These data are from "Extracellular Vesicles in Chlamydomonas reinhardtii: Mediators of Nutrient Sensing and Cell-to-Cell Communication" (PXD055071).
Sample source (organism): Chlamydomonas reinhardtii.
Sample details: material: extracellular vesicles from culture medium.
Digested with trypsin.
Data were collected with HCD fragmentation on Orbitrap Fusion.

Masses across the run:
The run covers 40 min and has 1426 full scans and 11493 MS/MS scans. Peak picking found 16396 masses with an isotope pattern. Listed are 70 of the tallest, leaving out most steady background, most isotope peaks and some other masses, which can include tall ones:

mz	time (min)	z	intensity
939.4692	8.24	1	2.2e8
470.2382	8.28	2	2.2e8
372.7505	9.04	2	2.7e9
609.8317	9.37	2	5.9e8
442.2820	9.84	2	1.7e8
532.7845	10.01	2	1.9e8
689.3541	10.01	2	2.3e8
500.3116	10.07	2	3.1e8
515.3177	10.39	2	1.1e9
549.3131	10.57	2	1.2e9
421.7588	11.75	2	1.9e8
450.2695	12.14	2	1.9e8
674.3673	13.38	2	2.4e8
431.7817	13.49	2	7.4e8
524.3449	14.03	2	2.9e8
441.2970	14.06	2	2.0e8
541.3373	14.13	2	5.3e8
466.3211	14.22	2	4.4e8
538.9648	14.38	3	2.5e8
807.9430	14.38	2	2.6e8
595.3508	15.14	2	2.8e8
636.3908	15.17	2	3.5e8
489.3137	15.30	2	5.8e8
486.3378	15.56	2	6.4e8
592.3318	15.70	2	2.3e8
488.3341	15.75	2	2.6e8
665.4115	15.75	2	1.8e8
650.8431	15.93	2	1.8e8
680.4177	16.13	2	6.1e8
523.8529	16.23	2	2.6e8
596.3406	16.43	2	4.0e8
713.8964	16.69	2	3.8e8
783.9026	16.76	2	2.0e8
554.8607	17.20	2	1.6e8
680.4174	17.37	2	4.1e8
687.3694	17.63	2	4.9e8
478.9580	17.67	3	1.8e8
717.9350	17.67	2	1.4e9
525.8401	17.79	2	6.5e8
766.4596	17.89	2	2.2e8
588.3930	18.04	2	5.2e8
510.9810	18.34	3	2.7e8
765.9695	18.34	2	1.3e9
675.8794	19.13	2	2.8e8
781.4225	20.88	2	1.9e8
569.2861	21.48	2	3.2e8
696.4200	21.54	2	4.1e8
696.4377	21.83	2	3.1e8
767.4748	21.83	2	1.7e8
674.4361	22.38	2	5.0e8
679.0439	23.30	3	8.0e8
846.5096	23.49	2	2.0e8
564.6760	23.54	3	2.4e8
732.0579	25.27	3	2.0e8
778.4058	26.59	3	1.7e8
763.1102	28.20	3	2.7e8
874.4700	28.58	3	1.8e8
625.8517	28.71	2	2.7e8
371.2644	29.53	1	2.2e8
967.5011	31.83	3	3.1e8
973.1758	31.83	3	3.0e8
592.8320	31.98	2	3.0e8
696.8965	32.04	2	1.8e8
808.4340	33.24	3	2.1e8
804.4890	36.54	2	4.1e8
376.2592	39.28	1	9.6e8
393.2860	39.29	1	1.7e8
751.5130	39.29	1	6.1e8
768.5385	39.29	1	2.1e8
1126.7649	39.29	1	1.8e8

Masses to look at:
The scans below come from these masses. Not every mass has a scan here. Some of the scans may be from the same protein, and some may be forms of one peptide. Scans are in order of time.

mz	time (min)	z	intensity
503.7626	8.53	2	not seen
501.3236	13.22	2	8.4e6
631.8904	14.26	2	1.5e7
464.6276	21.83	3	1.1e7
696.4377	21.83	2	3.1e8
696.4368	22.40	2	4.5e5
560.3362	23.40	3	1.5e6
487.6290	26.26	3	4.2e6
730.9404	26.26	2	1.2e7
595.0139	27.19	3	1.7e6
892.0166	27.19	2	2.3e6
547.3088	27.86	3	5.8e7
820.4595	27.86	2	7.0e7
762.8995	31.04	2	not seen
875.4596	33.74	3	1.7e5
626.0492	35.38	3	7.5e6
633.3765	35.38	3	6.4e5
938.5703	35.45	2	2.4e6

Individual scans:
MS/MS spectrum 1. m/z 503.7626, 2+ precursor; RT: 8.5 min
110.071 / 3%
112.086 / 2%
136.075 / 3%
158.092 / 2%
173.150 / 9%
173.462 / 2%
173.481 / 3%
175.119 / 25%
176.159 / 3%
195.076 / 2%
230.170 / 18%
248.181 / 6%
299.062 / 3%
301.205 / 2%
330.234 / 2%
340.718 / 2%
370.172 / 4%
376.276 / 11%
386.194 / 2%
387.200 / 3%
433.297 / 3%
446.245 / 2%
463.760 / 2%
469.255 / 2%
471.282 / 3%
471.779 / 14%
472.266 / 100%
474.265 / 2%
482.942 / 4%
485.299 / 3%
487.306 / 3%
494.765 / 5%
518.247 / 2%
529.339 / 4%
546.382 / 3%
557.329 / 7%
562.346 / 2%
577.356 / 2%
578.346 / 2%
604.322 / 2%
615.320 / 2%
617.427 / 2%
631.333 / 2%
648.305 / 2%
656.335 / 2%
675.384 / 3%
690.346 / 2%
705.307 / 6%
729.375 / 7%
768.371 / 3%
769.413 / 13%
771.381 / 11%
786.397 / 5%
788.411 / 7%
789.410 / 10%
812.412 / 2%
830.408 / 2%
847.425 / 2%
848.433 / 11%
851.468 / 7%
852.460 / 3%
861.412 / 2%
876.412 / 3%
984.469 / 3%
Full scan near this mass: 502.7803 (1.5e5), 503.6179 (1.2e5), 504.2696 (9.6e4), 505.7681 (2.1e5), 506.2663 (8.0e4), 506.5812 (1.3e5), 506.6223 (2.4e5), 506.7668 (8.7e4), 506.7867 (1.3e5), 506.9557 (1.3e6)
Sequences that fit: no reliable match

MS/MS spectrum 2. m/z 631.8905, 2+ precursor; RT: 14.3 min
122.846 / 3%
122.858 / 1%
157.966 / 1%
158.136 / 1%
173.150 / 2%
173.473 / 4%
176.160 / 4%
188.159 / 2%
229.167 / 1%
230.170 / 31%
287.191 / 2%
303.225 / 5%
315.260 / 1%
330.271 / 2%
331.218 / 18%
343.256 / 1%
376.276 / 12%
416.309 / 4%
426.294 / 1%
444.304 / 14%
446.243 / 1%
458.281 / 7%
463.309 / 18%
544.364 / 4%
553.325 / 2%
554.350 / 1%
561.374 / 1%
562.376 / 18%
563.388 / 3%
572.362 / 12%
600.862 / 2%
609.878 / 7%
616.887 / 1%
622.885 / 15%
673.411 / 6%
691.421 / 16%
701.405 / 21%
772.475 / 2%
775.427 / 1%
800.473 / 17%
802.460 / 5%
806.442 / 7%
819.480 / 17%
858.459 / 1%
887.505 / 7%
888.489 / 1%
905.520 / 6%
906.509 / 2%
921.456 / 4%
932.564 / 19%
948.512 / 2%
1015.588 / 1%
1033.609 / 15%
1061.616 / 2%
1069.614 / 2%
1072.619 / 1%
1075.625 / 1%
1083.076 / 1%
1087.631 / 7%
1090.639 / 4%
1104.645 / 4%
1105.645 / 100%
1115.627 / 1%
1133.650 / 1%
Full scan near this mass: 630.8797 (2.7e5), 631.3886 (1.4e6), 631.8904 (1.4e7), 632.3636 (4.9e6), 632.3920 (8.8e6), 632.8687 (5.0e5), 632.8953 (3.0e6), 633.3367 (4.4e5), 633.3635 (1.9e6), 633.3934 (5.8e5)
Sequences that fit:
- [+229.1629]-TLQEVSK[+229.1629], very high, 99%
Protein: Uncharacterized protein (CHLRE_16g659950v5, A8J8M5)
Peak assignments: 230.17 (intact tag), 303.23 (a1), 331.22 (b1), 376.28 (y1), 416.31 (a2), 426.29 (b2-H2O), 444.30 (b2), 463.31 (y2), 544.36 (a3), 554.35 (b3-H2O), 562.38 (y3), 572.36 (b3), 622.89 (p-H2O 2+), 673.41 (y4-H2O), 691.42 (y4), 701.41 (b4), 772.48 (a5), 800.47 (b5), 802.46 (y5-NH3), 819.48 (y5), 887.51 (b6), 932.56 (y6)

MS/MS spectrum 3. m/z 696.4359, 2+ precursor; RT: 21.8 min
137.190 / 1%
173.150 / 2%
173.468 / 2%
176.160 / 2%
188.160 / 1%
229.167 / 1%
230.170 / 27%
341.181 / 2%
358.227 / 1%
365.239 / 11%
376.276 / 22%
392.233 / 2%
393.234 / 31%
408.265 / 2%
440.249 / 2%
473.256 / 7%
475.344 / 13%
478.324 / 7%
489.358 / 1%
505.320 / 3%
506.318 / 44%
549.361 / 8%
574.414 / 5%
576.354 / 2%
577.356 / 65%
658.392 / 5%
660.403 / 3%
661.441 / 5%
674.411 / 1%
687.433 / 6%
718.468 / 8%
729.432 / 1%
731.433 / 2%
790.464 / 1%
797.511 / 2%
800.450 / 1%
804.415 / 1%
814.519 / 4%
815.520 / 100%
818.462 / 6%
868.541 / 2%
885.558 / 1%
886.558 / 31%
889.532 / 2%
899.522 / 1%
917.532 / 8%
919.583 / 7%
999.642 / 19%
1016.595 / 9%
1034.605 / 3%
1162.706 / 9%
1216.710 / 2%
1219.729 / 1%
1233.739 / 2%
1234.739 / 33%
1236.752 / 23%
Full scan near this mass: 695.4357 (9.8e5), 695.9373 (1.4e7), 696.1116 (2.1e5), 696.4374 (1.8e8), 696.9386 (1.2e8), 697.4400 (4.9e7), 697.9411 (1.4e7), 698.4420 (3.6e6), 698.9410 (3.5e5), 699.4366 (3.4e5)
Sequences that fit:
- [+229.1629]-YLAPGSVVK[+229.1629], very high, 99%
Protein: Hydroxyproline-rich cell wall protein (CHLRE_16g693601v5, A0A2K3CSD6)
Peak assignments: 230.17 (intact tag), 341.18 (int. PGSV), 365.24 (a1), 376.28 (y1), 393.23 (b1), 408.27 (y6 2+), 440.25 (int. PGSVV), 475.34 (y2), 478.32 (a2), 506.32 (b2), 549.36 (a3), 574.41 (y3), 577.36 (b3), 661.44 (y4), 674.41 (b4), 687.43 (p-H2O 2+), 718.47 (y5), 731.43 (b5), 790.46 (a6), 797.51 (y6-H2O), 800.45 (b6-H2O), 815.52 (y6), 818.46 (b6), 868.54 (y7-H2O), 886.56 (y7), 889.53 (a7), 899.52 (b7-H2O), 917.53 (b7), 999.64 (y8), 1016.60 (b8)

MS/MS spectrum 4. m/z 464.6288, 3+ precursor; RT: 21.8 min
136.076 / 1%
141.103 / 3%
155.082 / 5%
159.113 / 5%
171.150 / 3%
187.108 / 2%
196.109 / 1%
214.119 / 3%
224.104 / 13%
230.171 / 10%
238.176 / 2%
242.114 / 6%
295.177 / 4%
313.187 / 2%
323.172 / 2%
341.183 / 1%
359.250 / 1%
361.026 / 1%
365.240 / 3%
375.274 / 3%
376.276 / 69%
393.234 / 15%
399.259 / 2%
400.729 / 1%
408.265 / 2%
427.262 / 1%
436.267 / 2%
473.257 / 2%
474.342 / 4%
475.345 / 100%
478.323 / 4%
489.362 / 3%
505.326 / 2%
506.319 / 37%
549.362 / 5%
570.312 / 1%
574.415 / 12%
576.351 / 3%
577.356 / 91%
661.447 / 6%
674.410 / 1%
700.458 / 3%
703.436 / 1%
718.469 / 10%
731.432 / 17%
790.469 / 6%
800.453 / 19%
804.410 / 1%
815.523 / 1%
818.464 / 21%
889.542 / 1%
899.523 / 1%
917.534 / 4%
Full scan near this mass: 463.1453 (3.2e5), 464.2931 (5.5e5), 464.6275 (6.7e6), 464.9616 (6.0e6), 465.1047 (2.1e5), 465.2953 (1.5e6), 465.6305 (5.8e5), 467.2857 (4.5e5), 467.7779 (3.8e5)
Same neutral mass as scan 3, in a different charge state and at about the same time. Shared peaks include scan 3's b7, y1, y2, y3, y4, y5, y6 and y6 2+.
Sequences that fit:
- [+229.1629]-YLAPGSVVK[+229.1629], very high, 99%
Protein: Hydroxyproline-rich cell wall protein (CHLRE_16g693601v5, A0A2K3CSD6)
Peak assignments: 136.08 (imm(Y)), 155.08 (int. PG), 159.11 (int. SV-CO), 187.11 (int. SV), 224.10 (int. PGS-H2O), 230.17 (intact tag), 238.18 (y2 2+), 242.11 (int. PGS), 341.18 (int. PGSV), 359.25 (y1-NH3), 365.24 (a1), 376.28 (y1), 393.23 (b1), 399.26 (y6-H2O 2+), 408.27 (y6 2+), 475.35 (y2), 478.32 (a2), 506.32 (b2), 549.36 (a3), 574.42 (y3), 577.36 (b3), 661.45 (y4), 674.41 (b4), 700.46 (y5-H2O), 703.44 (a5), 718.47 (y5), 731.43 (b5), 790.47 (a6), 800.45 (b6-H2O), 815.52 (y6), 818.46 (b6), 889.54 (a7), 899.52 (b7-H2O), 917.53 (b7)

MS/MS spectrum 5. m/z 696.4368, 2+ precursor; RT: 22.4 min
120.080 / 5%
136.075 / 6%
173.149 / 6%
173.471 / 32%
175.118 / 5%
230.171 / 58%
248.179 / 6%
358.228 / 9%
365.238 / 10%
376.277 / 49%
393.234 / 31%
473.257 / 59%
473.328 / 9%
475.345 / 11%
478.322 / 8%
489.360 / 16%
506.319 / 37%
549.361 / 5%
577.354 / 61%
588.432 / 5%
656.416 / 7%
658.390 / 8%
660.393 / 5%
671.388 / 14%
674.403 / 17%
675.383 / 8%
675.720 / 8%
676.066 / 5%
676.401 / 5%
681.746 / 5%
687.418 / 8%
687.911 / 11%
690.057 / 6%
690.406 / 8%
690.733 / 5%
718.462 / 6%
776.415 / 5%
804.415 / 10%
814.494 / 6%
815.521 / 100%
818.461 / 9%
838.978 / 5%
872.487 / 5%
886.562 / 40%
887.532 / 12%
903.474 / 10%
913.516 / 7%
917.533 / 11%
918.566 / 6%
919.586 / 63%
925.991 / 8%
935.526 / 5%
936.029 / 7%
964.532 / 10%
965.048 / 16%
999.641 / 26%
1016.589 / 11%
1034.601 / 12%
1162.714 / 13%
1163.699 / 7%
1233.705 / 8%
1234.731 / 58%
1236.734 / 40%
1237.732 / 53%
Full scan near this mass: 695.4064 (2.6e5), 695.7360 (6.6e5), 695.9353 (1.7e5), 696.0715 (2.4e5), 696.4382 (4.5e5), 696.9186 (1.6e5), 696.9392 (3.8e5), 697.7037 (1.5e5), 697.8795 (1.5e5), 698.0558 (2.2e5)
Same precursor as scan 3. Shared peaks include scan 3's b7, b8, y1, y2, y5, y6, y7 and y8.
Sequences that fit:
- [+229.1629]-YLAPGSVVK[+229.1629], very high, 99%
Protein: Hydroxyproline-rich cell wall protein (CHLRE_16g693601v5, A0A2K3CSD6)
Peak assignments: 136.08 (imm(Y)), 230.17 (intact tag), 365.24 (a1), 376.28 (y1), 393.23 (b1), 475.35 (y2), 478.32 (a2), 506.32 (b2), 549.36 (a3), 577.35 (b3), 674.40 (b4), 718.46 (y5), 815.52 (y6), 818.46 (b6), 886.56 (y7), 917.53 (b7), 999.64 (y8), 1016.59 (b8)

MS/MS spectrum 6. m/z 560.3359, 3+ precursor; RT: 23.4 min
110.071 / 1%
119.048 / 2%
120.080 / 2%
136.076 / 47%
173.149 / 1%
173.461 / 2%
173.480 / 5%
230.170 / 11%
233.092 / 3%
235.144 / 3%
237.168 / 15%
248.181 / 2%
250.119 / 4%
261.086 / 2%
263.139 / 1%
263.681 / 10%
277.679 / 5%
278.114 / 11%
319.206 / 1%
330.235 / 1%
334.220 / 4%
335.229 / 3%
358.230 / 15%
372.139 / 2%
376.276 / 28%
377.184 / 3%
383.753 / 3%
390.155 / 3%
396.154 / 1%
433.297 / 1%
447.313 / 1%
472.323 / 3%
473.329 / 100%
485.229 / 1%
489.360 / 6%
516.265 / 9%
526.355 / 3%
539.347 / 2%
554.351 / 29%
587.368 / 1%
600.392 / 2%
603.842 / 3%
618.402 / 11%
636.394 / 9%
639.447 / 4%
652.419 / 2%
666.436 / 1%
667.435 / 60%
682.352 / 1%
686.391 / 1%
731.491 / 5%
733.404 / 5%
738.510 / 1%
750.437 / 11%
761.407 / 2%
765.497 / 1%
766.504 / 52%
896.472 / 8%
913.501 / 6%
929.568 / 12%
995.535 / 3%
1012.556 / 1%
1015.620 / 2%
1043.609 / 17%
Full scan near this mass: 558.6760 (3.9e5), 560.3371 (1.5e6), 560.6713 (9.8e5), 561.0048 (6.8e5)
Sequences that fit:
- [+229.1629]-QPVIVYNYPK[+229.1629], very high, 99%
Protein: asparagine--tRNA ligase (CHLRE_03g193800v5, A0A2K3DYJ4)
Peak assignments: 136.08 (imm(Y)), 230.17 (intact tag), 235.14 (int. VY-CO), 237.17 (y2 2+), 250.12 (int. YN-CO), 263.14 (int. VY), 278.11 (int. YN), 330.24 (a1), 358.23 (b1), 376.28 (y1), 377.18 (int. VYN), 473.33 (y2), 526.36 (a3), 554.35 (b3), 636.39 (y3), 667.44 (b4), 686.39 (int. PVIVYN), 733.40 (y4-NH3), 738.51 (a5), 750.44 (y4), 766.50 (b5), 896.47 (y5-NH3), 913.50 (y5), 929.57 (b6), 995.54 (y6-NH3), 1015.62 (a7), 1043.61 (b7)

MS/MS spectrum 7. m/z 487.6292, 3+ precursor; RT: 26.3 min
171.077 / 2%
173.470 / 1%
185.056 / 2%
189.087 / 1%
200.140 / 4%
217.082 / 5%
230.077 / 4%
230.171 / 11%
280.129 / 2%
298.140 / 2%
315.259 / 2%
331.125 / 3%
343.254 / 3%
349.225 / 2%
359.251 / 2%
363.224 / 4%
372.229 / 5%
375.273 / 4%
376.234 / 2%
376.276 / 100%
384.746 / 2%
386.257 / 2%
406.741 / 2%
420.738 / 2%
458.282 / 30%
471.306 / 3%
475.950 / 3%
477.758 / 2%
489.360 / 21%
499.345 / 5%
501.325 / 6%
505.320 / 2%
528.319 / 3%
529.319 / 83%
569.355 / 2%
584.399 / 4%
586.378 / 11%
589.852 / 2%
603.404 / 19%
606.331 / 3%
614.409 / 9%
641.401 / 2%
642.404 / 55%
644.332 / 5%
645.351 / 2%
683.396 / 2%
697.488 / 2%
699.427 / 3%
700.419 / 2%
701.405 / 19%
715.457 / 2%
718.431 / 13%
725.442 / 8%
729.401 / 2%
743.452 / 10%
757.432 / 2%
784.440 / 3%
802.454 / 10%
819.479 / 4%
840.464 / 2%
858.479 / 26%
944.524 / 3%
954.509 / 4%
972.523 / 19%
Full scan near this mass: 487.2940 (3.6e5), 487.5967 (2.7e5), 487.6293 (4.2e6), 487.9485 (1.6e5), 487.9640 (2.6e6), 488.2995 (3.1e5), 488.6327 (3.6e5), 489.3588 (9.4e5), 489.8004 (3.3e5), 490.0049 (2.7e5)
Sequences that fit:
- [+229.1629]-LDALTDNIK[+229.1629], very high, 99%
Protein: Hydroxyproline-rich cell wall protein (CHLRE_16g693601v5, A0A2K3CSD6)
Peak assignments: 189.09 (int. TD-CO), 217.08 (int. TD), 230.08 (int. DN), 230.17 (intact tag), 315.26 (a1), 331.13 (int. TDN), 343.25 (b1), 359.25 (y1-NH3), 376.28 (y1), 458.28 (b2), 489.36 (y2), 501.33 (a3), 529.32 (b3), 586.38 (y3-NH3), 603.40 (y3), 614.41 (a4), 642.40 (b4), 700.42 (y4-H2O), 701.41 (y4-NH3), 715.46 (a5), 718.43 (y4), 725.44 (b5-H2O), 743.45 (b5), 802.45 (y5-NH3), 819.48 (y5), 840.46 (b6-H2O), 858.48 (b6), 944.52 (a7), 954.51 (b7-H2O), 972.52 (b7)

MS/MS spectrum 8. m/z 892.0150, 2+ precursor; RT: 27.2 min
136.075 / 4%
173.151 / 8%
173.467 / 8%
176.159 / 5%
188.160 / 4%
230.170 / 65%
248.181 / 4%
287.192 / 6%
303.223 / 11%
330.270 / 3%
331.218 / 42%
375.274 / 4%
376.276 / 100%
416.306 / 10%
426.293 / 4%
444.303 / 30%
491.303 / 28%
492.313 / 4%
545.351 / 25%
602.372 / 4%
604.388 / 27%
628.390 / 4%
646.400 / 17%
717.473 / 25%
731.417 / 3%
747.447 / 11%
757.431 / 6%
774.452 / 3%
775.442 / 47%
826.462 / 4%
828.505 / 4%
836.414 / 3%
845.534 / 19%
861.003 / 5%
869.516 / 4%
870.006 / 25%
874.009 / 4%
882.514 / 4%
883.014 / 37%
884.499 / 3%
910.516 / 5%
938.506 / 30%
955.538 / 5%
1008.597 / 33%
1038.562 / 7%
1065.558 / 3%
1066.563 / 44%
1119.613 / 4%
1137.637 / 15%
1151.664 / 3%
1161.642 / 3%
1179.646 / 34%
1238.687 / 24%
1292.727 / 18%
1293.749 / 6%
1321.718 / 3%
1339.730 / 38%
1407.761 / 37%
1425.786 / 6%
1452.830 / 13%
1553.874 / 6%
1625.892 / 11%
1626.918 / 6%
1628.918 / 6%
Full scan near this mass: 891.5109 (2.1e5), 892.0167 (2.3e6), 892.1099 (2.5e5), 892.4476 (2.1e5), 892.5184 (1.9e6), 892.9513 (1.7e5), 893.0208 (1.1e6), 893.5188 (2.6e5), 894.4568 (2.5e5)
Sequences that fit:
- [+229.1629]-TITTEYQLLDK[+229.1629], very high, 99%
Protein: EGF-like domain-containing protein (CHLRE_15g635950v5, A0A2K3CWF9)
Peak assignments: 136.08 (imm(Y)), 230.17 (intact tag), 303.22 (a1), 331.22 (b1), 376.28 (y1), 416.31 (a2), 426.29 (b2-H2O), 444.30 (b2), 491.30 (y2), 545.35 (b3), 604.39 (y3), 628.39 (b4-H2O), 646.40 (b4), 717.47 (y4), 747.45 (a5), 757.43 (b5-H2O), 775.44 (b5), 828.51 (y5-NH3), 845.53 (y5), 883.01 (p-H2O 2+), 910.52 (a6), 938.51 (b6), 1008.60 (y6), 1066.56 (b7), 1137.64 (y7), 1161.64 (b8-H2O), 1179.65 (b8), 1238.69 (y8), 1292.73 (b9), 1321.72 (y9-H2O), 1339.73 (y9), 1407.76 (b10), 1452.83 (y10)

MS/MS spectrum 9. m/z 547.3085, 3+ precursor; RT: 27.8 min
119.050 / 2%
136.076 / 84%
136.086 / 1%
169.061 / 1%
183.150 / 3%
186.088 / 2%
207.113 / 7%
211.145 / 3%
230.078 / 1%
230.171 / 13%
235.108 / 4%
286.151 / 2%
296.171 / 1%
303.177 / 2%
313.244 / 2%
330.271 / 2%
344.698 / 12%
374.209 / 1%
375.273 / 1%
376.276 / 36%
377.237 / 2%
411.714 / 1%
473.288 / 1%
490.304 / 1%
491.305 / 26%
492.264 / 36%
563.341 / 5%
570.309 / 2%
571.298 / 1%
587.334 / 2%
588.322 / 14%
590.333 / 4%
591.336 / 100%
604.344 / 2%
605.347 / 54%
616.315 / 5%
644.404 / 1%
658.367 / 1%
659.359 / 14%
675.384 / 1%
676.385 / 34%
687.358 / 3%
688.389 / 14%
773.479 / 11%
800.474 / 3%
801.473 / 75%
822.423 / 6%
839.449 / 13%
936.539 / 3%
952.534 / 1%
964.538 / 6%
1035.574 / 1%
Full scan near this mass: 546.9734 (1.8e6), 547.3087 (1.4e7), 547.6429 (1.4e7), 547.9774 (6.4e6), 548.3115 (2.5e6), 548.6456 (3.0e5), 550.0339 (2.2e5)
Sequences that fit:
- [+229.1629]-FDVPLYANDK[+229.1629], very high, 99%
Protein: Hydroxyproline-rich cell wall protein (CHLRE_16g693601v5, A0A2K3CSD6)
Peak assignments: 136.08 (imm(Y)), 183.15 (int. PL-CO), 186.09 (int. AN), 207.11 (int. YA-CO), 211.15 (int. PL), 230.08 (int. ND), 230.17 (intact tag), 235.11 (int. YA), 303.18 (y3 2+), 374.21 (int. PLY), 376.28 (y1), 377.24 (b1), 411.71 (y5-NH3 2+), 491.31 (y2), 492.26 (b2), 563.34 (a3), 587.33 (y3-H2O), 588.32 (y3-NH3), 591.34 (b3), 605.35 (y3), 659.36 (y4-NH3), 676.39 (y4), 688.39 (b4), 773.48 (a5), 801.47 (b5), 822.42 (y5-NH3), 839.45 (y5), 936.54 (a6), 952.53 (y6), 964.54 (b6), 1035.57 (b7)

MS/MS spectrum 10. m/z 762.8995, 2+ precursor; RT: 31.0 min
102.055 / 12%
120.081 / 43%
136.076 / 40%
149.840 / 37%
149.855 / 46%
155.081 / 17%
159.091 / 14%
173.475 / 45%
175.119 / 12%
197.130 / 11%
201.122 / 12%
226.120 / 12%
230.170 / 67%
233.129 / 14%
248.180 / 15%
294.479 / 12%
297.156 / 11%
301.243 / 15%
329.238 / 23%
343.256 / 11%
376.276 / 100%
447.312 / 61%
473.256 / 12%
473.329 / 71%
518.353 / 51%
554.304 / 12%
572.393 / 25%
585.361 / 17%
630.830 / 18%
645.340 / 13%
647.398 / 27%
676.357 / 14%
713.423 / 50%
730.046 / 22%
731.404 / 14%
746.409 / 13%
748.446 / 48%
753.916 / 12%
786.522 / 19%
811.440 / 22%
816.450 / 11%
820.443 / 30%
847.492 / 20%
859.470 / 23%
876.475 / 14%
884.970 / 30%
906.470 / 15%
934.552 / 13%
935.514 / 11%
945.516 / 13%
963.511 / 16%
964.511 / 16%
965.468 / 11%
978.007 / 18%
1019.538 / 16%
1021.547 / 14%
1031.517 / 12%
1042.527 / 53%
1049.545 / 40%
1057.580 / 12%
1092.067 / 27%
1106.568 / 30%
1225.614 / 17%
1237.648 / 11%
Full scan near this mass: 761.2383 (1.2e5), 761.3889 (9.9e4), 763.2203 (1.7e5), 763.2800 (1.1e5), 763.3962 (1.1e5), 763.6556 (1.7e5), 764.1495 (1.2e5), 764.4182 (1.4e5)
Sequences that fit: unknown

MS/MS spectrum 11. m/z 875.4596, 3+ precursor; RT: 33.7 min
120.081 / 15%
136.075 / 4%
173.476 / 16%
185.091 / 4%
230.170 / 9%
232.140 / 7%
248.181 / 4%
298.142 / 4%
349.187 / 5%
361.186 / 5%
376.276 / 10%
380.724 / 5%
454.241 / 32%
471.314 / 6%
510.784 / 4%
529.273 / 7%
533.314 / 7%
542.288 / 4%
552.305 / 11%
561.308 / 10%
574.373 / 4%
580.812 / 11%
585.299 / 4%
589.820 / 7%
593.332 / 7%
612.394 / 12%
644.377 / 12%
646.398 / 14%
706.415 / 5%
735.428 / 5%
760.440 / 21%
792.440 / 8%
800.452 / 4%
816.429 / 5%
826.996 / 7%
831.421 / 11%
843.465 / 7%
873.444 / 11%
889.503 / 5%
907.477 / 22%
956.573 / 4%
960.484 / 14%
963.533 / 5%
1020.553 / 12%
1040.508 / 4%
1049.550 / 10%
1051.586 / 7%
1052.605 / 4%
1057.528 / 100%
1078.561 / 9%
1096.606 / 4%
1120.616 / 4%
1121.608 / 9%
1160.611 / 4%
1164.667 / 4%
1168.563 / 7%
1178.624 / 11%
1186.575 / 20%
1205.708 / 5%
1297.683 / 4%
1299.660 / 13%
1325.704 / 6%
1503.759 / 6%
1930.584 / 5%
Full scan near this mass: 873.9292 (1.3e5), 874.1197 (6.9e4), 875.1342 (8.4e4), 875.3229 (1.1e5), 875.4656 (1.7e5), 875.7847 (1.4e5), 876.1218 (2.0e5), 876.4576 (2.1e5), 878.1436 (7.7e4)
Sequences that fit:
- [+229.1629]-TTTINM[+15.9949]LTGFLEPSGGDALVEGR, high, 90%
Protein: ABC transporter domain-containing protein (CHLRE_17g721000v5, A0A2K3CQA6)
Peak assignments: 120.08 (imm(F)), 185.09 (int. PS), 230.17 (intact tag), 232.14 (y2), 361.19 (y3), 529.27 (y11 2+), 533.31 (b3), 644.38 (y6), 646.40 (b4), 760.44 (b5), 816.43 (y8), 873.44 (y9), 907.48 (b6), 960.48 (y10), 1020.55 (b7), 1040.51 (y11-NH3), 1057.53 (y11), 1121.61 (b8), 1160.61 (b9-H2O), 1168.56 (y12-H2O), 1178.62 (b9), 1186.58 (y12), 1299.66 (y13), 1325.70 (b10), 1503.76 (y15)

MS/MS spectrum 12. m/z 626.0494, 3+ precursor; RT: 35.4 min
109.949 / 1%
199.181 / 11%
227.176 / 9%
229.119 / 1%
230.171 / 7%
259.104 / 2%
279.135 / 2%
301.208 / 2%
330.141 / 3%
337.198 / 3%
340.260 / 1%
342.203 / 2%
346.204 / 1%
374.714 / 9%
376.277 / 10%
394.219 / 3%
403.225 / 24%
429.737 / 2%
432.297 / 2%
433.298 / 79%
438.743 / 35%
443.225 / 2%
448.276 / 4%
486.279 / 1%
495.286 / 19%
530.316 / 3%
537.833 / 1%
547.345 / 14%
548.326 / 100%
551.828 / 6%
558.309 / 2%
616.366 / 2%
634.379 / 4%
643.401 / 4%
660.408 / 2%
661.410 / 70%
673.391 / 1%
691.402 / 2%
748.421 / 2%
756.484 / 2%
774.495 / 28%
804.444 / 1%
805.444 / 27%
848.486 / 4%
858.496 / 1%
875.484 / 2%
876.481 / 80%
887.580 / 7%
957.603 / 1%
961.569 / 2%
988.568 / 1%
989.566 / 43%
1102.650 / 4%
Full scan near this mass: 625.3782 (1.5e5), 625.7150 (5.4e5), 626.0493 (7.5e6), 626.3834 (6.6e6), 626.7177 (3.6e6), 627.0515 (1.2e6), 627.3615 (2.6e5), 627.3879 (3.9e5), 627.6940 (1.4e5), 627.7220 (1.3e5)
Sequences that fit:
- [+229.1629]-AFVSGGGALLLLDGK[+229.1629], very high, 99%
Protein: Hydroxyproline-rich cell wall protein (CHLRE_16g693601v5, A0A2K3CSD6)
Peak assignments: 199.18 (int. LL-CO), 227.18 (int. LL), 229.12 (int. LD), 230.17 (intact tag), 259.10 (int. SGGG), 301.21 (b1), 340.26 (int. LLL), 342.20 (int. LLD), 376.28 (y1), 433.30 (y2), 448.28 (b2), 530.32 (y3-H2O), 547.35 (b3), 548.33 (y3), 616.37 (b4-H2O), 634.38 (b4), 643.40 (y4-H2O), 661.41 (y4), 673.39 (b5-H2O), 691.40 (b5), 748.42 (b6), 756.48 (y5-H2O), 774.50 (y5), 805.44 (b7), 848.49 (a8), 876.48 (b8), 887.58 (y6), 961.57 (a9), 989.57 (b9), 1102.65 (b10)

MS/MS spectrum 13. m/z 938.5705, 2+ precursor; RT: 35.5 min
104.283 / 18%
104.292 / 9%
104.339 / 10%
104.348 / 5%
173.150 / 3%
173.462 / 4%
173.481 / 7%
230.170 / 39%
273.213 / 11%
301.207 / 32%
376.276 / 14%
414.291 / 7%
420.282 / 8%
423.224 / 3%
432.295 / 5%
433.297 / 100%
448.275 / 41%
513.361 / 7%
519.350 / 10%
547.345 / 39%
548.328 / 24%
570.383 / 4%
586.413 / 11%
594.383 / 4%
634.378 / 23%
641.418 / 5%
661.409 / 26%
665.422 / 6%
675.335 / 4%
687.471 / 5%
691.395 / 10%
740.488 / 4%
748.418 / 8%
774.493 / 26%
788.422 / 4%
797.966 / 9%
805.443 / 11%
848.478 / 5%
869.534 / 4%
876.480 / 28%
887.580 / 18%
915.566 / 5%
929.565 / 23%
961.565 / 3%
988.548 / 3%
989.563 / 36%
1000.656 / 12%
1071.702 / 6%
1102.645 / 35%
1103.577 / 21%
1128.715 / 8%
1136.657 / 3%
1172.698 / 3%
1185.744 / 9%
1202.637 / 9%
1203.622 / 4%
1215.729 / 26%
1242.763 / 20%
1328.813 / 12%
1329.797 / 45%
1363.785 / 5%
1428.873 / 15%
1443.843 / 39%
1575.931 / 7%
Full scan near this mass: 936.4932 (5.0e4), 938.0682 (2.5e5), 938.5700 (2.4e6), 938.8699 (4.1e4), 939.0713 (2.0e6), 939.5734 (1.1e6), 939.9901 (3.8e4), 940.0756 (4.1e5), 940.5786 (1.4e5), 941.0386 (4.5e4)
Same neutral mass as scan 12, at another charge and at about the same time. Recurring here: that scan's b9, b10, y1, y2, y3, y4, y5 and y6.
Sequences that fit:
- [+229.1629]-AFVSGGGALLLLDGK[+229.1629], very high, 99%
Protein: Hydroxyproline-rich cell wall protein (CHLRE_16g693601v5, A0A2K3CSD6)
Peak assignments: 230.17 (intact tag), 273.21 (a1), 301.21 (b1), 376.28 (y1), 420.28 (a2), 433.30 (y2), 448.28 (b2), 519.35 (a3), 547.35 (b3), 548.33 (y3), 634.38 (b4), 661.41 (y4), 691.40 (b5), 748.42 (b6), 774.49 (y5), 805.44 (b7), 848.48 (a8), 876.48 (b8), 887.58 (y6), 929.57 (p-H2O 2+), 961.57 (a9), 989.56 (b9), 1000.66 (y7), 1071.70 (y8), 1102.65 (b10), 1128.72 (y9), 1185.74 (y10), 1215.73 (b11), 1242.76 (y11), 1328.81 (b12), 1329.80 (y12), 1428.87 (y13), 1443.84 (b13), 1575.93 (y14)

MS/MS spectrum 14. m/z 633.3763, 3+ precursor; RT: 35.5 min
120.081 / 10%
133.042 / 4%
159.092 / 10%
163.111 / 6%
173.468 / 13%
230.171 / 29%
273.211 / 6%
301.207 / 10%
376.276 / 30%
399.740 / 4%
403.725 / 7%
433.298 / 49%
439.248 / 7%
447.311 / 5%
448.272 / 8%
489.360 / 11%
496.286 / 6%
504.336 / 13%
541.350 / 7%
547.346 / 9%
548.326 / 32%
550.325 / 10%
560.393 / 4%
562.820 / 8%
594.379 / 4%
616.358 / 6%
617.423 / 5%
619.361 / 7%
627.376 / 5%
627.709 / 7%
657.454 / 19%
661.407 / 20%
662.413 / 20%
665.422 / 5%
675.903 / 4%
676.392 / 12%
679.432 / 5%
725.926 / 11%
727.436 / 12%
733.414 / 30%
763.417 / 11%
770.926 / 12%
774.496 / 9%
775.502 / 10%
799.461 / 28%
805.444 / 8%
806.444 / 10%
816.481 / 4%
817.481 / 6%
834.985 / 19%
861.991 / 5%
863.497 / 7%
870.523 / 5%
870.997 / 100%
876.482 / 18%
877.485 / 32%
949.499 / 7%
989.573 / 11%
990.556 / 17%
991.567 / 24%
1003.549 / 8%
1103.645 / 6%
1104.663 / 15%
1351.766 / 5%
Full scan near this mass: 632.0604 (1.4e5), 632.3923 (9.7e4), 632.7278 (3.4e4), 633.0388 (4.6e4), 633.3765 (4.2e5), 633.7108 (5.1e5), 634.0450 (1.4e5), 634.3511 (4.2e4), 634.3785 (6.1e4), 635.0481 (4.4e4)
Sequences that fit: no reliable match

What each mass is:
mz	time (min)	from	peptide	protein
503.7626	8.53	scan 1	not assigned	-
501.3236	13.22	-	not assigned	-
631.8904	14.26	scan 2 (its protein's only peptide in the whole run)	[+229.1629]-TLQEVSK[+229.1629]	Uncharacterized protein (A8J8M5) (rests on one peptide)
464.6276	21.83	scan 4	[+229.1629]-YLAPGSVVK[+229.1629]	Hydroxyproline-rich cell wall protein (A0A2K3CSD6)
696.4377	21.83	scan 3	[+229.1629]-YLAPGSVVK[+229.1629]	Hydroxyproline-rich cell wall protein (A0A2K3CSD6)
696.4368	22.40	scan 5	[+229.1629]-YLAPGSVVK[+229.1629]	Hydroxyproline-rich cell wall protein (A0A2K3CSD6)
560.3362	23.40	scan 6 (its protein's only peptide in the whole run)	[+229.1629]-QPVIVYNYPK[+229.1629]	asparagine--tRNA ligase (A0A2K3DYJ4) (rests on one peptide)
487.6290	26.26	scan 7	[+229.1629]-LDALTDNIK[+229.1629]	Hydroxyproline-rich cell wall protein (A0A2K3CSD6)
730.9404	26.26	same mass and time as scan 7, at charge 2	[+229.1629]-LDALTDNIK[+229.1629]	Hydroxyproline-rich cell wall protein (A0A2K3CSD6)
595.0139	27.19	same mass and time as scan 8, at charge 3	[+229.1629]-TITTEYQLLDK[+229.1629]	EGF-like domain-containing protein (A0A2K3CWF9)
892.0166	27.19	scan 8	[+229.1629]-TITTEYQLLDK[+229.1629]	EGF-like domain-containing protein (A0A2K3CWF9)
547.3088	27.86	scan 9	[+229.1629]-FDVPLYANDK[+229.1629]	Hydroxyproline-rich cell wall protein (A0A2K3CSD6)
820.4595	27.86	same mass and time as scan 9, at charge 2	[+229.1629]-FDVPLYANDK[+229.1629]	Hydroxyproline-rich cell wall protein (A0A2K3CSD6)
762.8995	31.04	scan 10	not assigned	-
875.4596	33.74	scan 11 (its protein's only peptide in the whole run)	[+229.1629]-TTTINM[+15.9949]LTGFLEPSGGDALVEGR	ABC transporter domain-containing protein (A0A2K3CQA6) (rests on one peptide)
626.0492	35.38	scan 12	[+229.1629]-AFVSGGGALLLLDGK[+229.1629]	Hydroxyproline-rich cell wall protein (A0A2K3CSD6)
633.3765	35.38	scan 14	not assigned	-
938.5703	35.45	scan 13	[+229.1629]-AFVSGGGALLLLDGK[+229.1629]	Hydroxyproline-rich cell wall protein (A0A2K3CSD6)

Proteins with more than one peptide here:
- Scans 3, 4, 5, 7, 9, 12 and 13: 4 peptides of Hydroxyproline-rich cell wall protein (CHLRE_16g693601v5, A0A2K3CSD6). These scans cover residues 24-33, 41-58 and 99-113 of its 393 residues.